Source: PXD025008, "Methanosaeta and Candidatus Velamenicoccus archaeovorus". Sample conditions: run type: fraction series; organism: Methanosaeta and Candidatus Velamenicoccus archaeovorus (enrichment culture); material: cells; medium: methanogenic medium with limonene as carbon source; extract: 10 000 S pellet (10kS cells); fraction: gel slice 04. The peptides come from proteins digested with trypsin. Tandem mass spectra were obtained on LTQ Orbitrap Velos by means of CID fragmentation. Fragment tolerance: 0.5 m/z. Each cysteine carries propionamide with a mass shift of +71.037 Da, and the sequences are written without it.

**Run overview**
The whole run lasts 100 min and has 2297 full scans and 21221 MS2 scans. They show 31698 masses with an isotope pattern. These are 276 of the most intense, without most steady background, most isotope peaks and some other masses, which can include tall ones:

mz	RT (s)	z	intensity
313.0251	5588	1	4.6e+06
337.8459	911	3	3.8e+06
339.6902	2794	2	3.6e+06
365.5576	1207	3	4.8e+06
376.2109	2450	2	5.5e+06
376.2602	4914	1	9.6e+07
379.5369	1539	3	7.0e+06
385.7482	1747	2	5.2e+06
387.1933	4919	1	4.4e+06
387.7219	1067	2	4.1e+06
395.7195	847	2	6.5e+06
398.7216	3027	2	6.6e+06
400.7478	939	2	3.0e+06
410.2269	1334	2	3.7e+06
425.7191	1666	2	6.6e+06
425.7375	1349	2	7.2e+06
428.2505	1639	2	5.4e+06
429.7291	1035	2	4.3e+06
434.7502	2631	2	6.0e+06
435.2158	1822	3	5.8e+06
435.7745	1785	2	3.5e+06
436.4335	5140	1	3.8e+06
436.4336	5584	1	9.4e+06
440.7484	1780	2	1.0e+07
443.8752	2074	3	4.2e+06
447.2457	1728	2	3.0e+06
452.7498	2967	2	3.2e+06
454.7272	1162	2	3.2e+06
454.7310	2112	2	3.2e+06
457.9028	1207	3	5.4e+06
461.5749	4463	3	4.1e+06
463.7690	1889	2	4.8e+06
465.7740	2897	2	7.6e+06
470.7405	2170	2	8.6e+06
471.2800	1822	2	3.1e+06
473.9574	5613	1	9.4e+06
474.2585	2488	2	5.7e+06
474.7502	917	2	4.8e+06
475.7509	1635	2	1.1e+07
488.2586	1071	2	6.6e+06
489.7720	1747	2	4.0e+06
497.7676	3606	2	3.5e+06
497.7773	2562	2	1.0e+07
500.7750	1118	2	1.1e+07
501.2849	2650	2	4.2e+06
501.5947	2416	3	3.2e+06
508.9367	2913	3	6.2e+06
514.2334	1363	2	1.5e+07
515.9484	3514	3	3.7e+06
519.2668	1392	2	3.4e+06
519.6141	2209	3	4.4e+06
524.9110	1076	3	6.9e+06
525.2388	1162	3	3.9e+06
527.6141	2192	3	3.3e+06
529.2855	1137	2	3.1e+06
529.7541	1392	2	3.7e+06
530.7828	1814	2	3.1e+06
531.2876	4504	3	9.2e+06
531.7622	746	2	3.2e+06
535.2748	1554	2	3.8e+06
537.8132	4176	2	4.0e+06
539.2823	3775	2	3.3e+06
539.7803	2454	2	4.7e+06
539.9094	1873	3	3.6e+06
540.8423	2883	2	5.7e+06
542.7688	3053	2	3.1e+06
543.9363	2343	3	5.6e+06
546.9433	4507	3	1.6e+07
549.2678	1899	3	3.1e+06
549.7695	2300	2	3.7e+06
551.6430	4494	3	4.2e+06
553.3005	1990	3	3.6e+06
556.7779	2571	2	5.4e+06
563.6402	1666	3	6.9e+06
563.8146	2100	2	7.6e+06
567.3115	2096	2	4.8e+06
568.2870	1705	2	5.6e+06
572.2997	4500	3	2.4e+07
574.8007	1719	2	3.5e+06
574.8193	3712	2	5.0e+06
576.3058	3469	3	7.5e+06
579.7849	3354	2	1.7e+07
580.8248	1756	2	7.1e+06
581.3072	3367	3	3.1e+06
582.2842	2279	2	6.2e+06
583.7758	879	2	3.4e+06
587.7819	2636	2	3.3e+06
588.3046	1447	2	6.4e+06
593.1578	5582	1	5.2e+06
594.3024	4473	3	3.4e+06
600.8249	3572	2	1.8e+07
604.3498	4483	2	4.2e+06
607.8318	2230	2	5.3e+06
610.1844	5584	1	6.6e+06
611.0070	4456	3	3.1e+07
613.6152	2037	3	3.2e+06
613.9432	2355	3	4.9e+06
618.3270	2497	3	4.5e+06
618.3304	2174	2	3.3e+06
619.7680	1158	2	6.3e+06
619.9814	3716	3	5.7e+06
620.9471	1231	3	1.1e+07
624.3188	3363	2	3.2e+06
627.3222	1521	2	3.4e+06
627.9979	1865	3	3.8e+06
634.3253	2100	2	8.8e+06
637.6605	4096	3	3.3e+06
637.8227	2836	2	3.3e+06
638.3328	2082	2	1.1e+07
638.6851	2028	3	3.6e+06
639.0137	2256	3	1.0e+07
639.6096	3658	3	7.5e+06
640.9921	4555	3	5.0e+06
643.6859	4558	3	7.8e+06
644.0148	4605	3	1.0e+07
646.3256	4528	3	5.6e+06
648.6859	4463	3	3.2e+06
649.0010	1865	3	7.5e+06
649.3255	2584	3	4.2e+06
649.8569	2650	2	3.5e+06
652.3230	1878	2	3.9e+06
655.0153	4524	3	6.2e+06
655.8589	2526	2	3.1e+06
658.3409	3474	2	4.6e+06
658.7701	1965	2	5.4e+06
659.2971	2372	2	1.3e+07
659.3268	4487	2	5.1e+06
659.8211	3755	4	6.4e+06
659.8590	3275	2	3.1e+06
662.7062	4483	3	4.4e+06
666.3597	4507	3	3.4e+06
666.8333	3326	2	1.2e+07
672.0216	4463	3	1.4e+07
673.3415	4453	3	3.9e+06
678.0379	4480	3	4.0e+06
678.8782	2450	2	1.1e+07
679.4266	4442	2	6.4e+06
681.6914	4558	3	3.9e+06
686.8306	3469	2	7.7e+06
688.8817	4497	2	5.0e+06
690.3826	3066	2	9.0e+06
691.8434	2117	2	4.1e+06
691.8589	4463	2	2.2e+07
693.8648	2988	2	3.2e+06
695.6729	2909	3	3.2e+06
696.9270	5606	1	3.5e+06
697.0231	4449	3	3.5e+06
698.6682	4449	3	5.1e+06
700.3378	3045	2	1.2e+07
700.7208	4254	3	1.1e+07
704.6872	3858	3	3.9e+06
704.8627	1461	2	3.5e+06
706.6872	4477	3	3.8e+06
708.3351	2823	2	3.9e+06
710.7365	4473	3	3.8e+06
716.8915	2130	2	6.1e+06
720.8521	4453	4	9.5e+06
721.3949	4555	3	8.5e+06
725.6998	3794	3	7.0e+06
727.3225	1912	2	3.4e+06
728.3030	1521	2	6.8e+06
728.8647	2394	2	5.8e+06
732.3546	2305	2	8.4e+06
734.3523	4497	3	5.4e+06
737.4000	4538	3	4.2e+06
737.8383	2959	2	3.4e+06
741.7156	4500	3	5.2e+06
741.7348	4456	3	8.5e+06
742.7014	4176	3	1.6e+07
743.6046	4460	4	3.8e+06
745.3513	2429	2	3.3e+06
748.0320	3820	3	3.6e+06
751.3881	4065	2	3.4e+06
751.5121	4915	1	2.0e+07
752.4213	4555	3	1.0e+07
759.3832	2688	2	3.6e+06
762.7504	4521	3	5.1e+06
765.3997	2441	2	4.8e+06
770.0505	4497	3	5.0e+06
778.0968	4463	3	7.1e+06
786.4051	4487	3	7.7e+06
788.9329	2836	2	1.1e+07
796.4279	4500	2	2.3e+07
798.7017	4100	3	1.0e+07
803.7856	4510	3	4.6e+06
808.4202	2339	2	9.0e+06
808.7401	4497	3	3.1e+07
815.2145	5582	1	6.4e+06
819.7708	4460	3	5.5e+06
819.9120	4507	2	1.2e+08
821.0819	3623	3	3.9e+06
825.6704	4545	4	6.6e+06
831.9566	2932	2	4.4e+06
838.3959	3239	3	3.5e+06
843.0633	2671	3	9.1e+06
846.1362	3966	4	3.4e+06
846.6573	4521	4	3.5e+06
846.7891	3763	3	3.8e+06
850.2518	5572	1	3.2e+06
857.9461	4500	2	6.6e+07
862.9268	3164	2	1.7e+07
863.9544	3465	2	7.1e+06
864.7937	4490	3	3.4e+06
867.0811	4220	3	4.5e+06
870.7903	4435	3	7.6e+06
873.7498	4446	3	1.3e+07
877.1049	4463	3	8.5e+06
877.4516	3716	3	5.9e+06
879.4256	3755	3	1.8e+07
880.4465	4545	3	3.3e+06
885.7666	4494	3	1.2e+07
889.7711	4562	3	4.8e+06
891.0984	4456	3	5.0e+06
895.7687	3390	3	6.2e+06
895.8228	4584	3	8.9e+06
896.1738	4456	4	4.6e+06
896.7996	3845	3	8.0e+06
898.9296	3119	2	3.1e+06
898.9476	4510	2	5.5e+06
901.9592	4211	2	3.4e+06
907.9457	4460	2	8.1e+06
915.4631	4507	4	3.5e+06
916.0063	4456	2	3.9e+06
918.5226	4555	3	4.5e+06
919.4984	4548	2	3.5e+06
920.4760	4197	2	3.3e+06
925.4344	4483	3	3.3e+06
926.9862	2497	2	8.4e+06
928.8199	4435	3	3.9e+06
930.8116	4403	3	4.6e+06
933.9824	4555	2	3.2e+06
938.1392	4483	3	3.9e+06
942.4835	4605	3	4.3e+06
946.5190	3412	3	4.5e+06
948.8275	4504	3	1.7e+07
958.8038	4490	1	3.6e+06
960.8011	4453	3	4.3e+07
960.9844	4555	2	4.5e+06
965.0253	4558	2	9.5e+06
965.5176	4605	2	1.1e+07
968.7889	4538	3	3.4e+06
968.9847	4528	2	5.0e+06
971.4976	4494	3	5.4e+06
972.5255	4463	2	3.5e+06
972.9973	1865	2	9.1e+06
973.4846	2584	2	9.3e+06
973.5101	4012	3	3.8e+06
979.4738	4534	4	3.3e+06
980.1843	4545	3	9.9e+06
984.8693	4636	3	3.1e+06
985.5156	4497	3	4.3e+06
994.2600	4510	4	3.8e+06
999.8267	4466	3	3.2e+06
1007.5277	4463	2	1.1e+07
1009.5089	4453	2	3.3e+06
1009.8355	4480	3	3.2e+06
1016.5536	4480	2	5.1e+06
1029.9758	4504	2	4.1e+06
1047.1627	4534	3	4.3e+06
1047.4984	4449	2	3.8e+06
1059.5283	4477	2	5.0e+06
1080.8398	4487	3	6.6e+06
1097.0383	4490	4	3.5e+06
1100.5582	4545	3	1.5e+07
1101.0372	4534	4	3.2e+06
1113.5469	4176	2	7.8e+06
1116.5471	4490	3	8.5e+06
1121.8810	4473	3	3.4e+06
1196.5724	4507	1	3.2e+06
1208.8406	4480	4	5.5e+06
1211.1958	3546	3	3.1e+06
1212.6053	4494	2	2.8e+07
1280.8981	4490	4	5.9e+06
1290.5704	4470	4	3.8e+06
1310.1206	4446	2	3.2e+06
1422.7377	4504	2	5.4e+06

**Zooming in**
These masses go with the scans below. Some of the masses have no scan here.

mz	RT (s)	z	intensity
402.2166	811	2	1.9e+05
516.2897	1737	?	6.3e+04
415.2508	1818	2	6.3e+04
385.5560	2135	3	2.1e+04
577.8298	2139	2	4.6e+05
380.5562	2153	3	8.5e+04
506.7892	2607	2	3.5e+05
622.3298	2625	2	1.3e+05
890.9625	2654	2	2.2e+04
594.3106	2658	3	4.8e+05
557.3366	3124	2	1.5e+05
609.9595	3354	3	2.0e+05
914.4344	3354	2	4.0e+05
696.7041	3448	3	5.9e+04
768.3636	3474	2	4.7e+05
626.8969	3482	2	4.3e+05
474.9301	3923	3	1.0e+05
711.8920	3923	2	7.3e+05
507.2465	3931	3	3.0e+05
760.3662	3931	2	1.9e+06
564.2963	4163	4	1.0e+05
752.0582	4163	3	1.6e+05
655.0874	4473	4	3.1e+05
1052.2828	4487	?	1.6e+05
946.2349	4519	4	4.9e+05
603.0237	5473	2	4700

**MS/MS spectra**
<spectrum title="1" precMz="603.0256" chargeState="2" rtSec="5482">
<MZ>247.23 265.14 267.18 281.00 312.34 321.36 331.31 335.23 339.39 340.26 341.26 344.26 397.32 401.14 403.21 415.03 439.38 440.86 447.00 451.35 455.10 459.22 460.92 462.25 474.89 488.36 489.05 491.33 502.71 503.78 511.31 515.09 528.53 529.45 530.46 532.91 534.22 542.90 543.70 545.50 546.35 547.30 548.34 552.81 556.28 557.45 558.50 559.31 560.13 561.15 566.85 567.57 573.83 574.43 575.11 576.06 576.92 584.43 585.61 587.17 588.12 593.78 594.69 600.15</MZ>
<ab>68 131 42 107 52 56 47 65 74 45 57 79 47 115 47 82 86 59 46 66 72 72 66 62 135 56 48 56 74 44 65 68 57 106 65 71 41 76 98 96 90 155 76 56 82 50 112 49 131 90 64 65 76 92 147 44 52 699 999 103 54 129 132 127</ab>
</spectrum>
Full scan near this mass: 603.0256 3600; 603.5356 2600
Rank 1: not identified

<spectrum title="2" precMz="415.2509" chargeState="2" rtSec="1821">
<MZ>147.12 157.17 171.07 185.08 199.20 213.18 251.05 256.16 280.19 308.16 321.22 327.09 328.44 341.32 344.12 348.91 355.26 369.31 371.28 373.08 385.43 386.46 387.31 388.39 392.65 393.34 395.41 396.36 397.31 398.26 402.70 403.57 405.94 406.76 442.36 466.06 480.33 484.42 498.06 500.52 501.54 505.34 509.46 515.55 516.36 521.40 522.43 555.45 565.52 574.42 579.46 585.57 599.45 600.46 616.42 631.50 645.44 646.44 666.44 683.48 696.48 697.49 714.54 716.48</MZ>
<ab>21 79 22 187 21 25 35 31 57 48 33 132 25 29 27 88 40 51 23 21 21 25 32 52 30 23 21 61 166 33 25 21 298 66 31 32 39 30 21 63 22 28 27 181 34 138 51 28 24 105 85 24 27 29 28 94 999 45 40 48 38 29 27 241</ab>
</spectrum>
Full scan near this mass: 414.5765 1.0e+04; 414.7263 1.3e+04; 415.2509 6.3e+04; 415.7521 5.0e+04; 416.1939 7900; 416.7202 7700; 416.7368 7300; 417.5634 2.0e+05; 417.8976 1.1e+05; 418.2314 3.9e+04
Rank 1: IAAWIQK
Confidence in the match: 0.99
Alternative assignments: none found
Matched peaks: y1+ (147.12), a2+ (157.17), b2+ (185.08), b3+ (256.16), y3-NH3+ (371.28), y3+ (388.39), b4+ (442.36), b5+ (555.45), y4+ (574.42), y5+ (645.44), y5+ isotope (646.44), b6-NH3+ (666.44), b6+ (683.48), y6+ (716.48)

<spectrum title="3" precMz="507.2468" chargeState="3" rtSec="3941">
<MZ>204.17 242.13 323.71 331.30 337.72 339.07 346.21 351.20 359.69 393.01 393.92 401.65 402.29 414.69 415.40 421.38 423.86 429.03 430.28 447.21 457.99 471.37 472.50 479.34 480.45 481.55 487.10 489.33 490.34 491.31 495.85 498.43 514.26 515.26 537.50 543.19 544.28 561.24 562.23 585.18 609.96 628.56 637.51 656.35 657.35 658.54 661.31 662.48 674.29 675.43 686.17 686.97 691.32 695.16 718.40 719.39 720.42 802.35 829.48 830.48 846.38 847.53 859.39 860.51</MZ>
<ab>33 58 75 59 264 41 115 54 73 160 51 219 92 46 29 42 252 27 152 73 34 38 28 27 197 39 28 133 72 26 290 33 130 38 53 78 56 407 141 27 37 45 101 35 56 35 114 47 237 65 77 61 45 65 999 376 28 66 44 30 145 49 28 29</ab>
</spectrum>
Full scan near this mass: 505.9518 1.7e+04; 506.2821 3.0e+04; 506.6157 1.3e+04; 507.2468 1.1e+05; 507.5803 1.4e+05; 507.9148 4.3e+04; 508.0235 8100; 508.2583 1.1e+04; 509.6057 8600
Rank 1: MDVTNLQGFYFGK
Confidence in the match: 0.99
Alternative assignments: none found
Matched peaks: y2+ (204.17), b6++ (337.72), b3+ (346.21), y3+ (351.20), y6++ (359.69), b7++ (401.65), y7++ (423.86), b8++ (430.28), b4+ (447.21), y8++ (480.45), y4+ (514.26), y4+ isotope (515.26), b5-H2O+ (543.19), b5+ (561.24), b5+ isotope (562.23), y11++ (637.51), b6-H2O+ (656.35), y5+ (661.31), y5+ isotope (662.48), b6+ (674.29), b6+ isotope (675.43), y6+ (718.40), y6+ isotope (719.39), b7+ (802.35), y7+ (846.38), y7+ isotope (847.53), b8+ (859.39)

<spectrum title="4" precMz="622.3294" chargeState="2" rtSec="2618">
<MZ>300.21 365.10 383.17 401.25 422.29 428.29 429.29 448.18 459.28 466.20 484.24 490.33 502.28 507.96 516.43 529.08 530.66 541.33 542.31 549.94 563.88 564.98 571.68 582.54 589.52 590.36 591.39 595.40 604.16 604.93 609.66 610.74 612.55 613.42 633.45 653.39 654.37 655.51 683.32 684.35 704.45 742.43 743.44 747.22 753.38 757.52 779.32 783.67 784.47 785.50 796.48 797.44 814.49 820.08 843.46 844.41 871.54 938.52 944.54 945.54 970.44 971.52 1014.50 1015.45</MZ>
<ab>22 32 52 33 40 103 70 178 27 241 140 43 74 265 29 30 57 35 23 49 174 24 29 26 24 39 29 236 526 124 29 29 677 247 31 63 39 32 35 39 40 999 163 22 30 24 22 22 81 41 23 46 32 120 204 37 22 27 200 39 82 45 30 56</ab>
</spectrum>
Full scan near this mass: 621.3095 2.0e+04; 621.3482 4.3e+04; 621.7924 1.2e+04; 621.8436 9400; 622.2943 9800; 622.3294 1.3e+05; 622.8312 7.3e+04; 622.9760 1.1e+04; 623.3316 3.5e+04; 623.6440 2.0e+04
Rank 1: EGLTTPEEVLR
Confidence in the match: 0.85
Alternative assignments: none found
Matched peaks: b3+ (300.21), b4-H2O+ (383.17), b4+ (401.25), b5-H2O+ (484.24), b5+ (502.28), y4+ (516.43), y6+ (742.43), y6+ isotope (743.44), y7+ (843.46), y7+ isotope (844.41), b9-H2O+ (938.52), y8+ (944.54), y8+ isotope (945.54)

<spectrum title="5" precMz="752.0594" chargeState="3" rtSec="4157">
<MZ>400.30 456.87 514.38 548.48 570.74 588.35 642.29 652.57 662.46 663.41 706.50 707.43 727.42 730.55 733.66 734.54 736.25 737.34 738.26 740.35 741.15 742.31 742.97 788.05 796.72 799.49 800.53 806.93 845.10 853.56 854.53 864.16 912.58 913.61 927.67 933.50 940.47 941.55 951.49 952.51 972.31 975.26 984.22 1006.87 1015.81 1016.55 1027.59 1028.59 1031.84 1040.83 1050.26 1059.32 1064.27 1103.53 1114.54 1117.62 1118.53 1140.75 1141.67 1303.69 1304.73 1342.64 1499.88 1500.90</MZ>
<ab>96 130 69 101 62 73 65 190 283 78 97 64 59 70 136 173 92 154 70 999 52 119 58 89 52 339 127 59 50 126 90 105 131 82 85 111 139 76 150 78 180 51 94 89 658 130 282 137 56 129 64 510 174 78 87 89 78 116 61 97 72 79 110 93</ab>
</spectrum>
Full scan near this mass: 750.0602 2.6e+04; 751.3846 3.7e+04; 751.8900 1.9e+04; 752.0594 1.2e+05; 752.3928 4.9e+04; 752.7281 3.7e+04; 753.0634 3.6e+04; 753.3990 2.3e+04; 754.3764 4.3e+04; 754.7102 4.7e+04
Rank 1: HSSSENLPVYLDLHNFILR
Confidence in the match: 0.99
Alternative assignments: none found
Matched peaks: y6++ (400.30), y7++ (456.87), y8++ (514.38), y4+ (548.48), b6+ (642.29), y10++ (652.57), y5+ (662.46), y5+ isotope (663.41), y18+++ (706.50), a7+ (727.42), b7-H2O+ (737.34), b14-H2O++ (788.05), y6+ (799.49), y6+ isotope (800.53), y13++ (806.93), b15-H2O++ (845.10), y14++ (864.16), y7+ (912.58), y7+ isotope (913.61), b16++ (927.67), b9-H2O+ (933.50), b9+ (951.49), b9+ isotope (952.51), y16++ (972.31), b17-H2O++ (975.26), b17++ (984.22), y17++ (1015.81), y8+ (1027.59), y8+ isotope (1028.59), b18++ (1040.83), y18-H2O++ (1050.26), y18++ (1059.32), b10+ (1114.54), y9+ (1140.75), y9+ isotope (1141.67), y10+ (1303.69), y10+ isotope (1304.73), b12+ (1342.64), y12+ (1499.88), y12+ isotope (1500.90)

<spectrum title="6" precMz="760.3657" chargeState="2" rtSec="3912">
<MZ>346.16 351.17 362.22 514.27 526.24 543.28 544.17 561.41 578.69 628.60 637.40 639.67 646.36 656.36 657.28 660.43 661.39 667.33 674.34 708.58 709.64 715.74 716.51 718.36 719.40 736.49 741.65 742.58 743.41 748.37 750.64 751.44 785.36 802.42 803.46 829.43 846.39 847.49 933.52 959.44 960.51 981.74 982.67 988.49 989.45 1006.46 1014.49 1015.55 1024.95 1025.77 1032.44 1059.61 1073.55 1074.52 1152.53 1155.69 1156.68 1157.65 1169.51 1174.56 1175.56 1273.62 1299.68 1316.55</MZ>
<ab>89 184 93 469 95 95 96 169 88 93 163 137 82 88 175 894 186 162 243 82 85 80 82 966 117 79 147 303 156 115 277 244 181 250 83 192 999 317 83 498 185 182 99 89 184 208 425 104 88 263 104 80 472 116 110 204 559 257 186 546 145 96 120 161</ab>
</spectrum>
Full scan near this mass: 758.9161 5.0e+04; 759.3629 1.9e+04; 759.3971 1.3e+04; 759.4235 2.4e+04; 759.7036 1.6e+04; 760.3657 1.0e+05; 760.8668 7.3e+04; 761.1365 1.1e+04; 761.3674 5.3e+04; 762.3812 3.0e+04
Same neutral mass as scan 3, at another charge and at about the same time. Recurring here: scan 3's b3+, b6+, b7+, y3+, y4+, y6+, y7+ and y11++.
Rank 1: MDVTNLQGFYFGK
Confidence in the match: 0.99
Alternative assignments: none found
Matched peaks: b3+ (346.16), y3+ (351.17), y4+ (514.27), b5-H2O+ (543.28), b5-NH3+ (544.17), y11++ (637.40), a6+ (646.36), b6-H2O+ (656.36), b6-NH3+ (657.28), b6+ (674.34), y6+ (718.36), y6+ isotope (719.40), b7-NH3+ (785.36), b7+ (802.42), b7+ isotope (803.46), y7-NH3+ (829.43), y7+ (846.39), y7+ isotope (847.49), y8+ (959.44), y8+ isotope (960.51), b9-H2O+ (988.49), b9-NH3+ (989.45), b9+ (1006.46), y9+ (1073.55), y9+ isotope (1074.52), b10-NH3+ (1152.53), b10+ (1169.51), y10+ (1174.56), y10+ isotope (1175.56), y11+ (1273.62), b11+ (1316.55)

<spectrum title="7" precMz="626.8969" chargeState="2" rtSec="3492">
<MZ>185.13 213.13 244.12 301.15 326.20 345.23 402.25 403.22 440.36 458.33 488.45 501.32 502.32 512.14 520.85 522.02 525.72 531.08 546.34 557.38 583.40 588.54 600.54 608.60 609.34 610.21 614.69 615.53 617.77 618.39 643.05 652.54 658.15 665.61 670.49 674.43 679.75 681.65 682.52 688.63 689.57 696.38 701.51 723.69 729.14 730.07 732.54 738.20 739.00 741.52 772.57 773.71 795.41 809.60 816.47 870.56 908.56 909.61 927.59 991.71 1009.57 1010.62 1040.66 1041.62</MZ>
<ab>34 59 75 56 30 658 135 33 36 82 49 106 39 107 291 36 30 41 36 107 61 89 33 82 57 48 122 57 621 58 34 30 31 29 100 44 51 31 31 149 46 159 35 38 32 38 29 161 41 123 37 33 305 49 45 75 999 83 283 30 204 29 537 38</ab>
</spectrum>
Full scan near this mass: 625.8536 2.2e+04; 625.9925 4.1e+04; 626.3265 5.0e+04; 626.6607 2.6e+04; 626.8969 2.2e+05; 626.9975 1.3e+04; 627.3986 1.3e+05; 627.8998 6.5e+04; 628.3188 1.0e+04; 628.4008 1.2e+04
Rank 1: LVIGEALVLTPK
Confidence in the match: 0.99
Alternative assignments: none found
Matched peaks: a2+ (185.13), b2+ (213.13), y2+ (244.12), b3+ (326.20), y3+ (345.23), y4-H2O+ (440.36), y4+ (458.33), y10++ (520.85), y5+ (557.38), b6+ (583.40), p-H2O++ (617.77), y6-H2O+ (652.54), y6+ (670.49), b7+ (696.38), y7+ (741.52), b8+ (795.41), y8+ (870.56), b9+ (908.56), y9+ (927.59), b10-H2O+ (991.71), b10+ (1009.57), b10+ isotope (1010.62), y10+ (1040.66), y10+ isotope (1041.62)

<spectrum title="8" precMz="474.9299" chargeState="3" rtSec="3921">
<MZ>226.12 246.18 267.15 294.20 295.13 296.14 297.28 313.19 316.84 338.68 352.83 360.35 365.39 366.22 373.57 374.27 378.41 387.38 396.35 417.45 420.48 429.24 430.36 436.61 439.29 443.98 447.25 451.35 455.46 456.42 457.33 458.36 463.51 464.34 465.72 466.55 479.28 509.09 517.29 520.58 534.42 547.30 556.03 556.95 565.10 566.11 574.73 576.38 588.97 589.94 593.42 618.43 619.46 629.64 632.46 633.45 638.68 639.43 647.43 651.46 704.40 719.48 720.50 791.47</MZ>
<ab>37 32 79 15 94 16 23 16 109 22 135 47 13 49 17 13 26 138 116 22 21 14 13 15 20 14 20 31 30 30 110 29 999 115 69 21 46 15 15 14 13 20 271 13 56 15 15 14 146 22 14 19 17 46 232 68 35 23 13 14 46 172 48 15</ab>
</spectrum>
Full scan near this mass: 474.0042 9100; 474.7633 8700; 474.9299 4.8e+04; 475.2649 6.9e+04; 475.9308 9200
Rank 1: FFALPQSPQLFK
Confidence in the match: 0.99
Alternative assignments: none found
Matched peaks: a2+ (267.15), b2+ (295.13), y5++ (316.84), b6++ (352.83), y6++ (360.35), b3+ (366.22), b7-H2O++ (387.38), b7++ (396.35), b4+ (479.28), y10-H2O++ (556.03), y5+ (632.46), y5+ isotope (633.45), b6+ (704.40), y6+ (719.48), y6+ isotope (720.50)

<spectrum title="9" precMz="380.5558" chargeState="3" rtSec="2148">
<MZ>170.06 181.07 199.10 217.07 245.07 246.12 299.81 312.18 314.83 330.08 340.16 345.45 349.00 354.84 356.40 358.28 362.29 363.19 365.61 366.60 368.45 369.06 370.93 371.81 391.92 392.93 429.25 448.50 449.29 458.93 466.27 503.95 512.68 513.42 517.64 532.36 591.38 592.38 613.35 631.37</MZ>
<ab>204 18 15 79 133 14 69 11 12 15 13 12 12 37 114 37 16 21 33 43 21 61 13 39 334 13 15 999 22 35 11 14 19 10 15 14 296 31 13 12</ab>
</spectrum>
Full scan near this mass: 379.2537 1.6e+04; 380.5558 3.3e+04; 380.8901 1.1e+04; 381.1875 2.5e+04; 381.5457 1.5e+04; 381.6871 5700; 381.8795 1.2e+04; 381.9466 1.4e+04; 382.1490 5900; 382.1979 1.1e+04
Rank 1: DELALGRPLR
Confidence in the match: 0.99
Alternative assignments: none found
Matched peaks: a2+ (217.07), b2+ (245.07), y5++ (299.81), y6++ (356.40), b3+ (358.28), y7++ (391.92), y8++ (448.50)

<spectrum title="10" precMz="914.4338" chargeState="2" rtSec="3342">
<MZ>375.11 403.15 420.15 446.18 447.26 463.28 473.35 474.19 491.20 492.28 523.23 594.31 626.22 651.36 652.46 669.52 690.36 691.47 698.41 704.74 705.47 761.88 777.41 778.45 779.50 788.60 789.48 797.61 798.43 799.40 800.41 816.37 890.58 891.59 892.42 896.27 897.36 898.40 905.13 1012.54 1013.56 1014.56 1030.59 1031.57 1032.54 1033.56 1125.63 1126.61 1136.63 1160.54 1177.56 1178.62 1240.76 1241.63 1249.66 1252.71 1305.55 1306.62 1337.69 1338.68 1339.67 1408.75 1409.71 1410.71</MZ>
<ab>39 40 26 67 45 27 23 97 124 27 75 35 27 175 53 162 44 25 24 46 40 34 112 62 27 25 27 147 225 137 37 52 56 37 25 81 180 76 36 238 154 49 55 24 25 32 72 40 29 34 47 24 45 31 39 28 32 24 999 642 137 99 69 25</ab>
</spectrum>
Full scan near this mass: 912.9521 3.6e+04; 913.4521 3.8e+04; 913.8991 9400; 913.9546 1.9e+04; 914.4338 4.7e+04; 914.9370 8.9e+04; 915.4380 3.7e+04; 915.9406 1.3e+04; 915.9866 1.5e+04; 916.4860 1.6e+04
Rank 1: YAANAPDIDVFGANAYR
Confidence in the match: 0.99
Alternative assignments: none found
Matched peaks: b4-NH3+ (403.15), b4+ (420.15), a5+ (463.28), b5-H2O+ (473.35), b5-NH3+ (474.19), b5+ (491.20), b5+ isotope (492.28), y4+ (523.23), y5+ (594.31), y6+ (651.36), y6+ isotope (652.46), y12++ (669.52), y14++ (761.88), y15++ (797.61), y7+ (798.43), b8+ (816.37), y8+ (897.36), y8+ isotope (898.40), y9+ (1012.54), y9+ isotope (1013.56), b10+ (1030.59), b10+ isotope (1031.57), y10+ (1125.63), y10+ isotope (1126.61), b11-NH3+ (1160.54), b11+ (1177.56), b11+ isotope (1178.62), y11+ (1240.76), y11+ isotope (1241.63), b13+ (1305.55), b13+ isotope (1306.62), y12+ (1337.69), y12+ isotope (1338.68), y13+ (1408.75), y13+ isotope (1409.71)

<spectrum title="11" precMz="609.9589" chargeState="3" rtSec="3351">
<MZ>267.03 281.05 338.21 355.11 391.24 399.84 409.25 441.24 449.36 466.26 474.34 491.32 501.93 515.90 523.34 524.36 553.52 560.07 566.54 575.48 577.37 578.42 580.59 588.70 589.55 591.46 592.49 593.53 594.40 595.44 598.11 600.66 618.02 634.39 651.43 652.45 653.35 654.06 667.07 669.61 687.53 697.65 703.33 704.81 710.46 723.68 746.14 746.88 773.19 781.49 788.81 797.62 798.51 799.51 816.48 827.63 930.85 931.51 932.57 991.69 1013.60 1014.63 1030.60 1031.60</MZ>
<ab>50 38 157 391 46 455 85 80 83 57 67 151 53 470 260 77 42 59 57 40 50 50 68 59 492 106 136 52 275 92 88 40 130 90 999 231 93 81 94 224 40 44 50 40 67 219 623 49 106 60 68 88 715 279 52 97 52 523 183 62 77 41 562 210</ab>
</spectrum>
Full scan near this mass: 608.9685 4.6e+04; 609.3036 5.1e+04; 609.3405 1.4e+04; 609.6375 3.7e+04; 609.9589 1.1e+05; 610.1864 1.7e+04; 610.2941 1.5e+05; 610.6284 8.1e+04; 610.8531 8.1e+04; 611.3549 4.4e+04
Same neutral mass as scan 10, at another charge and at about the same time. Recurring here: that scan's b8+, b10+, y4+, y5+, y6+, y7+, y12++ and y15++.
Rank 1: YAANAPDIDVFGANAYR
Confidence in the match: 0.99
Alternative assignments: none found
Matched peaks: y2+ (338.21), b8-H2O++ or y7++ (399.84), y3+ (409.25), y8++ (449.36), b9++ (466.26), b5-NH3+ (474.34), b5+ (491.32), b10++ (515.90), y4+ (523.34), y4+ isotope (524.36), y5-NH3+ (577.37), b11++ (589.55), y5+ (594.40), y5+ isotope (595.44), b12++ (618.02), y6-NH3+ (634.39), y6+ (651.43), y6+ isotope (652.45), y12++ (669.61), b7+ (703.33), b14++ (710.46), b15++ (746.14), y7-NH3+ (781.49), y15++ (797.62), y7+ (798.51), y7+ isotope (799.51), b8+ (816.48), b16++ (827.63), b9+ (931.51), b9+ isotope (932.57), b10+ (1030.60), b10+ isotope (1031.60)

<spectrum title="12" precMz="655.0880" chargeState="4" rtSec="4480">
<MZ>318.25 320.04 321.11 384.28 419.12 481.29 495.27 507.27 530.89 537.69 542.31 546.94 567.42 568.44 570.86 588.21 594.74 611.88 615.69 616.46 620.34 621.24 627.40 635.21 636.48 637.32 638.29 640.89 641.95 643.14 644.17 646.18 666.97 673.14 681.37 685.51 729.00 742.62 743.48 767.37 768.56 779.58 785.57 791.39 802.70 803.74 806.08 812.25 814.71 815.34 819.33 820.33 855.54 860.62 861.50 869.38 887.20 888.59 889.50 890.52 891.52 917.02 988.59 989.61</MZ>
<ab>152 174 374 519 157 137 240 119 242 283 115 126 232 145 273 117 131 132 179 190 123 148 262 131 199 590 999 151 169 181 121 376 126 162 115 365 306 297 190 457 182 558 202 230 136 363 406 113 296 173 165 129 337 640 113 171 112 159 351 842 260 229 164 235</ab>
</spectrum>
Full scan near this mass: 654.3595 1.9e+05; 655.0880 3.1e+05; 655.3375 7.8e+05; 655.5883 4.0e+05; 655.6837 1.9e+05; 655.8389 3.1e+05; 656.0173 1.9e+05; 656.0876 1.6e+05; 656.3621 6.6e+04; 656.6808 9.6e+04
Rank 1: DMSKPFIAVATSFNDIIPGHIGMR
Confidence in the match: 0.99
Alternative assignments: none found
Matched peaks: y7++ (384.28), b10++ (530.89), b5-NH3+ (542.31), y18+++ (638.29), y12++ (685.51), y13++ (729.00), y7+ (767.37), y7+ isotope (768.56), y14++ (779.58), y15++ or b23+++ (815.34), b7+ (819.33), b16-H2O++ (860.62), b8+ (890.52), b8+ isotope (891.52), b9+ (989.61)

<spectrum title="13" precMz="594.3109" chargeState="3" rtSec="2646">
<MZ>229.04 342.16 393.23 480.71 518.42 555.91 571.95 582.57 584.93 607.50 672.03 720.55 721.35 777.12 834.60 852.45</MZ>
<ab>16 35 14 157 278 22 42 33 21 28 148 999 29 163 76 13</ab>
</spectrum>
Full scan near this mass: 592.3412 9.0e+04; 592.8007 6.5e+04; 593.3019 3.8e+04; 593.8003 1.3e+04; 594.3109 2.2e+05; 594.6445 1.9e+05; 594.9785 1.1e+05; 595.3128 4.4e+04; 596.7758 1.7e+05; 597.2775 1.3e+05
Rank 1: IDLPEAPVTVNADRDR
Confidence in the match: 0.90
Alternative assignments: none found
Matched peaks: b2+ (229.04), b3+ (342.16), y13+++ (480.71), b10++ or y14+++ (518.42), y10++ (571.95), y11++ (607.50), y12++ (672.03), y13++ (720.55), y14++ (777.12), y15++ (834.60)

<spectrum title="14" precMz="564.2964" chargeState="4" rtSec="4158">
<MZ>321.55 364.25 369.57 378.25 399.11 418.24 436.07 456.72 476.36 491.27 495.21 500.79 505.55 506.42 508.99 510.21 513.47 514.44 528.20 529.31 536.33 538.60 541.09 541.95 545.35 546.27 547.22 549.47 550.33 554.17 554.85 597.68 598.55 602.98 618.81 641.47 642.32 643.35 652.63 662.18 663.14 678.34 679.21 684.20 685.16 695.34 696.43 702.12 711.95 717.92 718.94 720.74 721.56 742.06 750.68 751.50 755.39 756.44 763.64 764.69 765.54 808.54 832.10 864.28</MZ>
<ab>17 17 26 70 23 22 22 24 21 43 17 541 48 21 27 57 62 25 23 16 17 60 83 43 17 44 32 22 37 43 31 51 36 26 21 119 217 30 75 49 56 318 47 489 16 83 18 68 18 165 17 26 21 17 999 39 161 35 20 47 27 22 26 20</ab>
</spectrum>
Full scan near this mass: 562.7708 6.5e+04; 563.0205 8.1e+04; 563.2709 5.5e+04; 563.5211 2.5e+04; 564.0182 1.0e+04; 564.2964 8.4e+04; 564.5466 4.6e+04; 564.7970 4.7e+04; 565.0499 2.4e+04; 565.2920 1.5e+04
Rank 1: HSSSENLPVYLDLHNFILR
Confidence in the match: 0.99
Alternative assignments: none found
Matched peaks: b4+ (399.11), y12+++ (500.79), b5+ (528.20), b6+ (642.32), b6+ isotope (643.35), y12++ (750.68), b7+ (755.39), b7+ isotope (756.44)

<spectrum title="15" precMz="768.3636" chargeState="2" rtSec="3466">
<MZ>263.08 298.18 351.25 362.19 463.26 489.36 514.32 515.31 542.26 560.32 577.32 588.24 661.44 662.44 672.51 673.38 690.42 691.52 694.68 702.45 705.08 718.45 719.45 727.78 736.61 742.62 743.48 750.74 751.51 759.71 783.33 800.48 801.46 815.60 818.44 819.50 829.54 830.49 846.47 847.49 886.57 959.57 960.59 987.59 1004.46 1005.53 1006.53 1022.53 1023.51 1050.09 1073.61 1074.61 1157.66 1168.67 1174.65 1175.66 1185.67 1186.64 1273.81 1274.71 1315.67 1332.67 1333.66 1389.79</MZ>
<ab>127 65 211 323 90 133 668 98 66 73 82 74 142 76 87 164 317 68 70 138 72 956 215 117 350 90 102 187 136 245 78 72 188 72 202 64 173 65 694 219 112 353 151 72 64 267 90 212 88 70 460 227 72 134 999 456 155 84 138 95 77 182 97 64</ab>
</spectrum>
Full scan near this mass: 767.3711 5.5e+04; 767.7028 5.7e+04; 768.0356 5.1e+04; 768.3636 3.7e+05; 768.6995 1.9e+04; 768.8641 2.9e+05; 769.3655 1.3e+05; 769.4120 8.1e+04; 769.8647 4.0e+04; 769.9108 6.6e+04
Compared with scan 3, this peptide measures about 15.99 Da heavier. The peaks in common include scan 3's y3+, y4+, y5+, y6+ and y7+. Moved by the same mass: that scan's b3+ to 362.19, b4+ to 463.26, b5+ to 577.32, b6+ to 690.42, b7+ to 818.44.
Rank 1: M[Oxidation]DVTNLQGFYFGK
Confidence in the match: 0.99
Alternative assignments: none found
Matched peaks: b2+ (263.08), y3+ (351.25), b3+ (362.19), b4+ (463.26), y4+ (514.32), y4+ isotope (515.31), b5-NH3+ (560.32), b5+ (577.32), y5+ (661.44), b6-NH3+ (673.38), b6+ (690.42), b6+ isotope (691.52), y6+ (718.45), y6+ isotope (719.45), p-H2O++ (759.71), b7-H2O+ (800.48), b7-NH3+ (801.46), b7+ (818.44), b7+ isotope (819.50), y7-NH3+ (829.54), y7-NH3+ isotope (830.49), y7+ (846.47), y7+ isotope (847.49), y8+ (959.57), y8+ isotope (960.59), b9-H2O+ (1004.46), b9-NH3+ (1005.53), b9-NH3+ isotope (1006.53), b9+ (1022.53), b9+ isotope (1023.51), y9+ (1073.61), y9+ isotope (1074.61), y10+ (1174.65), y10+ isotope (1175.66), b10+ (1185.67), b10+ isotope (1186.64), y11+ (1273.81), y11+ isotope (1274.71), b11-NH3+ (1315.67), b11+ (1332.67), b11+ isotope (1333.66), b12+ (1389.79)

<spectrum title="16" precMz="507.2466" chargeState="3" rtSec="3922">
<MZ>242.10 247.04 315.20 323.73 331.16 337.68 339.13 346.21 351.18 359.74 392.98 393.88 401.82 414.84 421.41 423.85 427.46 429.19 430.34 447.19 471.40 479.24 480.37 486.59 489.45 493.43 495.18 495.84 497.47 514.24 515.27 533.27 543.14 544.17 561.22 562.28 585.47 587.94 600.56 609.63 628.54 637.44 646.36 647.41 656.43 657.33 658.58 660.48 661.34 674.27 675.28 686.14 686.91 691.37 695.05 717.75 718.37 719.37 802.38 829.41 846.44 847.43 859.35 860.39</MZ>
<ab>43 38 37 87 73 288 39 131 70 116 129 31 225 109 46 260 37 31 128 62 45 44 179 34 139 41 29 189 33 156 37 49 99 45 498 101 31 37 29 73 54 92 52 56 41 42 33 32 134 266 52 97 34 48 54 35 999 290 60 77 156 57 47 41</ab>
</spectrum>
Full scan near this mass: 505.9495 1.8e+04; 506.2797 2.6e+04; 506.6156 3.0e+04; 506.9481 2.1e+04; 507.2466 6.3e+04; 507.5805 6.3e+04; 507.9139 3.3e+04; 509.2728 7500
Same precursor as scan 3 and at about the same time. Recurring here: that scan's y4+, y5+, y6+, y6++, y7+, y7++, y8++ and y11++.
Rank 1: MDVTNLQGFYFGK
Confidence in the match: 0.99
Alternative assignments: none found
Matched peaks: b2+ (247.04), b6++ (337.68), b3+ (346.21), y3+ (351.18), y6++ (359.74), b7++ (401.82), y7++ (423.85), b4-H2O+ (429.19), b8++ (430.34), b4+ (447.19), y8++ (480.37), y4+ (514.24), y4+ isotope (515.27), b5-H2O+ (543.14), b5+ (561.22), b5+ isotope (562.28), y10++ (587.94), y11++ (637.44), y5+ (661.34), b6+ (674.27), b6+ isotope (675.28), y12++ (695.05), y6+ (718.37), y6+ isotope (719.37), b7+ (802.38), y7+ (846.44), y7+ isotope (847.43), b8+ (859.35)

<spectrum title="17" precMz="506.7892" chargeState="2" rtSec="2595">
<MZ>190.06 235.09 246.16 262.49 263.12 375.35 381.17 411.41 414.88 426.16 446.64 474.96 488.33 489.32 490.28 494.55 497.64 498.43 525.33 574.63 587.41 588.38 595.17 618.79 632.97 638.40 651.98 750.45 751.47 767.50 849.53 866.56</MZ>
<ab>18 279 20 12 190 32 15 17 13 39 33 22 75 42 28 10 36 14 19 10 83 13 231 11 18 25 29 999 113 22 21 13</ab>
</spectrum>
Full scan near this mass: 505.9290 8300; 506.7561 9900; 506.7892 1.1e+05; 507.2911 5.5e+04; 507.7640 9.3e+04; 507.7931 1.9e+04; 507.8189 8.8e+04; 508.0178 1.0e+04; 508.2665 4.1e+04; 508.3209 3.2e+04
Rank 1: YVYVLEVK
Confidence in the match: 0.99
Alternative assignments: none found
Matched peaks: a2+ (235.09), y2+ (246.16), b2+ (263.12), y3+ (375.35), b3+ (426.16), y4+ (488.33), b4+ (525.33), y5+ (587.41), y5+ isotope (588.38), b5+ (638.40), y6+ (750.45), y6+ isotope (751.47), b6+ (767.50), y7+ (849.53)

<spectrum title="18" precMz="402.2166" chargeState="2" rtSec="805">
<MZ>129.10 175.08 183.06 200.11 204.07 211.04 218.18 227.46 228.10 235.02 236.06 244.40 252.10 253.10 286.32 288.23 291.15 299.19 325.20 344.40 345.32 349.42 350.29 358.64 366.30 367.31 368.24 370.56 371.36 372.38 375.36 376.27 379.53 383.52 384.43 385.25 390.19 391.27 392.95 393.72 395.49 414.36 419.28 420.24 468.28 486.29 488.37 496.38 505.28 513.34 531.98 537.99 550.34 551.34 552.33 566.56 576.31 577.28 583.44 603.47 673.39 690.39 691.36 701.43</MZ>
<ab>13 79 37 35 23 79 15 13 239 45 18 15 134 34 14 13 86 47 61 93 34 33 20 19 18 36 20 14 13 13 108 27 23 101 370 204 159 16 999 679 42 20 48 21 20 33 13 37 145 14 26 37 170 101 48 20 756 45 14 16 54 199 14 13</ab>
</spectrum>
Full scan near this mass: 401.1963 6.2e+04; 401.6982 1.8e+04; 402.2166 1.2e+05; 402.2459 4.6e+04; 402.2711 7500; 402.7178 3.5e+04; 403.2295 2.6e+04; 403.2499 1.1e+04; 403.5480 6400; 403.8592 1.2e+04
Rank 1: LNADVSGK
Confidence in the match: 0.99
Alternative assignments: none found
Matched peaks: a2+ (200.11), y2+ (204.07), b2-NH3+ (211.04), b2+ (228.10), y3+ (291.15), b3+ (299.19), y4+ (390.19), y4+ isotope (391.27), p-H2O++ (392.95), y5+ (505.28), y6+ (576.31), y6+ isotope (577.28), y7-NH3+ (673.39), y7+ (690.39), y7+ isotope (691.36)

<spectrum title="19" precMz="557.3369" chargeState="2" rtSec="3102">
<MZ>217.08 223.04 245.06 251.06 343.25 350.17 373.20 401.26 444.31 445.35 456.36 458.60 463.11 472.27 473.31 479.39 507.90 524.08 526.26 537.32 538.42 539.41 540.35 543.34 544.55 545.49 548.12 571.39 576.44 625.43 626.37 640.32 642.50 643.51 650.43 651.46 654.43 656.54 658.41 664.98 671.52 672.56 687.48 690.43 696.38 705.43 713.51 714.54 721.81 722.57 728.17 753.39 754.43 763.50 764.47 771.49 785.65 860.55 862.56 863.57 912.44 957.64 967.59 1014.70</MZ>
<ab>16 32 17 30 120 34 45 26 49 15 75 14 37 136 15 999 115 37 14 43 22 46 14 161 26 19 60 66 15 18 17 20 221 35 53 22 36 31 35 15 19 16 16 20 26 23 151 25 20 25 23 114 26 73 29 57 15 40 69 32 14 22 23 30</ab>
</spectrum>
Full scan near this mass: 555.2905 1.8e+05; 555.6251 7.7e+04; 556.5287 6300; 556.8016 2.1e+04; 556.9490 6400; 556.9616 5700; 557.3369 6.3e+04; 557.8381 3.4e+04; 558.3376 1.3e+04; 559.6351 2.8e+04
Rank 1: VGPFAVSIPVK
Confidence in the match: 0.99
Alternative assignments: none found
Matched peaks: y3+ (343.25), a4+ (373.20), b4+ (401.26), a5+ (444.31), y4+ (456.36), b5+ (472.27), b5+ isotope (473.31), y9++ (479.39), y10++ (507.90), y5+ (543.34), b6+ (571.39), b7-H2O+ (640.32), y6+ (642.50), y6+ isotope (643.51), b7+ (658.41), y7-NH3+ (696.38), y7+ (713.51), y7+ isotope (714.54), b8-H2O+ (753.39), b8-H2O+ isotope (754.43), b8+ (771.49), y8+ (860.55), y9+ (957.64), b10+ (967.59), y10+ (1014.70)

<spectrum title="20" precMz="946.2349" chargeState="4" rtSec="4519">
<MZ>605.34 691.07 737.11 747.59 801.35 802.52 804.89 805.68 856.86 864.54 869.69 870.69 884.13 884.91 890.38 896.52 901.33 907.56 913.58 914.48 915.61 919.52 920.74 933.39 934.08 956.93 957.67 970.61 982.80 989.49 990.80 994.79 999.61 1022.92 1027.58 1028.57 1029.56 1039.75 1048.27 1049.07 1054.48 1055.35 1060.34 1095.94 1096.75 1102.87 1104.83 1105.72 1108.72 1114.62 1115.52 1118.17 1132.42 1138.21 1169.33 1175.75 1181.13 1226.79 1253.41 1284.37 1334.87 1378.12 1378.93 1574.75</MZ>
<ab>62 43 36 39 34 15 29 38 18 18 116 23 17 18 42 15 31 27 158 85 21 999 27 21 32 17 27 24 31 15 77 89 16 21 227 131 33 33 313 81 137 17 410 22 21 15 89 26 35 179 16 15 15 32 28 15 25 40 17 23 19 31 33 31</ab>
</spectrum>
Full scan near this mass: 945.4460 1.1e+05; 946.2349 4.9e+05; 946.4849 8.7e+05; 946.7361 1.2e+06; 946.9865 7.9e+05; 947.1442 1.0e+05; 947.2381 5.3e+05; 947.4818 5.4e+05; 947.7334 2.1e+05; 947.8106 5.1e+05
Rank 1: AGIEAYPVLISTDDELDNQEDLPSLLFNHAIAAVK
Confidence in the match: 0.99
Alternative assignments: none found
Matched peaks: b6+ (605.34), y13++ (691.07), y14++ (747.59), b8+ (801.35), b8+ isotope (802.52), y16++ (869.69), y25+++ (919.52), y9+ (970.61), y27+++ (994.79), b19++ (1022.92), b10+ (1027.58), b10+ isotope (1028.57), y19++ (1048.27), y29+++ (1060.34), y20++ (1104.83), b11+ (1114.62), b11+ isotope (1115.52), y21++ (1169.33), y22++ (1226.79), y25++ (1378.12), b15+ (1574.75)

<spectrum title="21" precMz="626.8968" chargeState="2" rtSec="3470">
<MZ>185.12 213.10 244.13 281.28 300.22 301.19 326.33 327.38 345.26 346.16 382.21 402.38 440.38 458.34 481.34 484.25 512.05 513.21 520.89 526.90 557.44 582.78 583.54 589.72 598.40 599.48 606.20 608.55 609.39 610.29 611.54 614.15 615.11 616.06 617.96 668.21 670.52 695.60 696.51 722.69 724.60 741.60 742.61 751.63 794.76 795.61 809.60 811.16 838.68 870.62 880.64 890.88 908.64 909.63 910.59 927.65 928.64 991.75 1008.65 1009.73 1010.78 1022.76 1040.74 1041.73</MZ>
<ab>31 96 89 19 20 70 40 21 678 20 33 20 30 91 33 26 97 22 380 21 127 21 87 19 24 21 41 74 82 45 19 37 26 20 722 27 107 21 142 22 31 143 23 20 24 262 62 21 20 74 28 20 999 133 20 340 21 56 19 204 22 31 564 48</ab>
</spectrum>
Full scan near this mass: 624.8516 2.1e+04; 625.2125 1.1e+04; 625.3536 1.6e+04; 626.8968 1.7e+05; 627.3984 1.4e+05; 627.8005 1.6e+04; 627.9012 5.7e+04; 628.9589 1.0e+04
Same precursor as scan 7 and at about the same time. Recurring here: that scan's y4+, y5+, y6+, y7+, y8+, y9+, y10+ and y10++.
Rank 1: LVIGEALVLTPK
Confidence in the match: 0.99
Alternative assignments: none found
Matched peaks: b2+ (213.10), y2+ (244.13), b3+ (326.33), y3+ (345.26), y4-H2O+ (440.38), y4+ (458.34), y10-H2O++ (512.05), y10++ (520.89), y5+ (557.44), b6+ (583.54), p-H2O++ (617.96), y6+ (670.52), b7+ (696.51), y7-NH3+ (724.60), y7+ (741.60), y7+ isotope (742.61), b8+ (795.61), y8+ (870.62), a9+ (880.64), b9+ (908.64), y9+ (927.65), y9+ isotope (928.64), b10-H2O+ (991.75), b10+ (1009.73), b10+ isotope (1010.78), y10-H2O+ (1022.76), y10+ (1040.74), y10+ isotope (1041.73)

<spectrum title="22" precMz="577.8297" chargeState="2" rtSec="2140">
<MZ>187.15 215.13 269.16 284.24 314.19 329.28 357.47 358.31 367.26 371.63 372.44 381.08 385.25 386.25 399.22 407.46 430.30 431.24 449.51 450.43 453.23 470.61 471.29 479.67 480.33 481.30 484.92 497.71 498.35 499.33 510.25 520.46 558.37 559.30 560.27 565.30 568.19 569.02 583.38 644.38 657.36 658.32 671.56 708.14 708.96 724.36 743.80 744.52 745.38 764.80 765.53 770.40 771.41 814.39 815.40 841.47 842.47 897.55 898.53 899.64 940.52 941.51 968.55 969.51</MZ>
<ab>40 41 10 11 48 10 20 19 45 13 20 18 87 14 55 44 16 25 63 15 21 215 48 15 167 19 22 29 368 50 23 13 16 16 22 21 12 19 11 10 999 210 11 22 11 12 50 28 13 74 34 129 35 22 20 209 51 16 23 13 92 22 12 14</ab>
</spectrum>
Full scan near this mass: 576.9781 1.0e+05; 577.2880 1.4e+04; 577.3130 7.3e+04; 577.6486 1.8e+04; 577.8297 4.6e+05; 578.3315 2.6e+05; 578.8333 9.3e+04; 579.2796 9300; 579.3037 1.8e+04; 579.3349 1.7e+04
Rank 1: TLVALPEGQAR
Confidence in the match: 0.99
Alternative assignments: none found
Matched peaks: a2+ (187.15), b2+ (215.13), b3+ (314.19), b4-H2O+ (367.26), b4+ (385.25), b4+ isotope (386.25), y4+ (431.24), y9++ (470.61), b5-H2O+ (480.33), b5-H2O+ isotope (481.30), b5+ (498.35), b5+ isotope (499.33), y5+ (560.27), y6+ (657.36), y6+ isotope (658.32), y7+ (770.40), y7+ isotope (771.41), y8+ (841.47), y8+ isotope (842.47), y9+ (940.52), y9+ isotope (941.51)

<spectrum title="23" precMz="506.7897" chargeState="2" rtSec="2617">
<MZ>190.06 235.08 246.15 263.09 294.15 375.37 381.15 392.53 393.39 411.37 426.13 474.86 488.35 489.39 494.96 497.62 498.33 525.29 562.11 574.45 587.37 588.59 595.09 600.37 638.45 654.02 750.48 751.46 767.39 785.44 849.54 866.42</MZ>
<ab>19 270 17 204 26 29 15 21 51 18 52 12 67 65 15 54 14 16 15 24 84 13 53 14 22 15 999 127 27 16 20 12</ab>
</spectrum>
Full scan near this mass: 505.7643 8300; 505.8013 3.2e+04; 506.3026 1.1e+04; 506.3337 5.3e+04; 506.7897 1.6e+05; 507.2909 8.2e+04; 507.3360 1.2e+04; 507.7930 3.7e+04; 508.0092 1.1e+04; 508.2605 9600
Same precursor as scan 17 and at about the same time. The peaks in common include scan 17's b3+, b4+, b5+, b6+, y3+, y4+, y5+ and y6+.
Rank 1: YVYVLEVK
Confidence in the match: 0.99
Alternative assignments: none found
Matched peaks: a2+ (235.08), b2+ (263.09), y5++ (294.15), y3+ (375.37), b3+ (426.13), y4+ (488.35), b4+ (525.29), y5+ (587.37), b5+ (638.45), y6+ (750.48), y6+ isotope (751.46), b6+ (767.39)

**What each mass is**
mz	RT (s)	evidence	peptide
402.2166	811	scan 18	LNADVSGK
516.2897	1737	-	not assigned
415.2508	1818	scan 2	IAAWIQK
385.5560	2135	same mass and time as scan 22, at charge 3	TLVALPEGQAR
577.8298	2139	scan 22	TLVALPEGQAR
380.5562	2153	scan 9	DELALGRPLR
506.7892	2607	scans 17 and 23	YVYVLEVK
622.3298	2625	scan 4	EGLTTPEEVLR
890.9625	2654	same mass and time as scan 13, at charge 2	IDLPEAPVTVNADRDR
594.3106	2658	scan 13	IDLPEAPVTVNADRDR
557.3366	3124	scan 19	VGPFAVSIPVK
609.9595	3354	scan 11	YAANAPDIDVFGANAYR
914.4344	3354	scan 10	YAANAPDIDVFGANAYR
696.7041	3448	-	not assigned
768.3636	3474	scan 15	M[Oxidation]DVTNLQGFYFGK
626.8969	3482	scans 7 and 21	LVIGEALVLTPK
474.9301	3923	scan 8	FFALPQSPQLFK
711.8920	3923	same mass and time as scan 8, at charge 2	FFALPQSPQLFK
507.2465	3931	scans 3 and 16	MDVTNLQGFYFGK
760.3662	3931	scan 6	MDVTNLQGFYFGK
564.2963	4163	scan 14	HSSSENLPVYLDLHNFILR
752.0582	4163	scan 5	HSSSENLPVYLDLHNFILR
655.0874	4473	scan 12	DMSKPFIAVATSFNDIIPGHIGMR
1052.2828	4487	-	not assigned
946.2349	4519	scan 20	AGIEAYPVLISTDDELDNQEDLPSLLFNHAIAAVK
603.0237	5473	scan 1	not assigned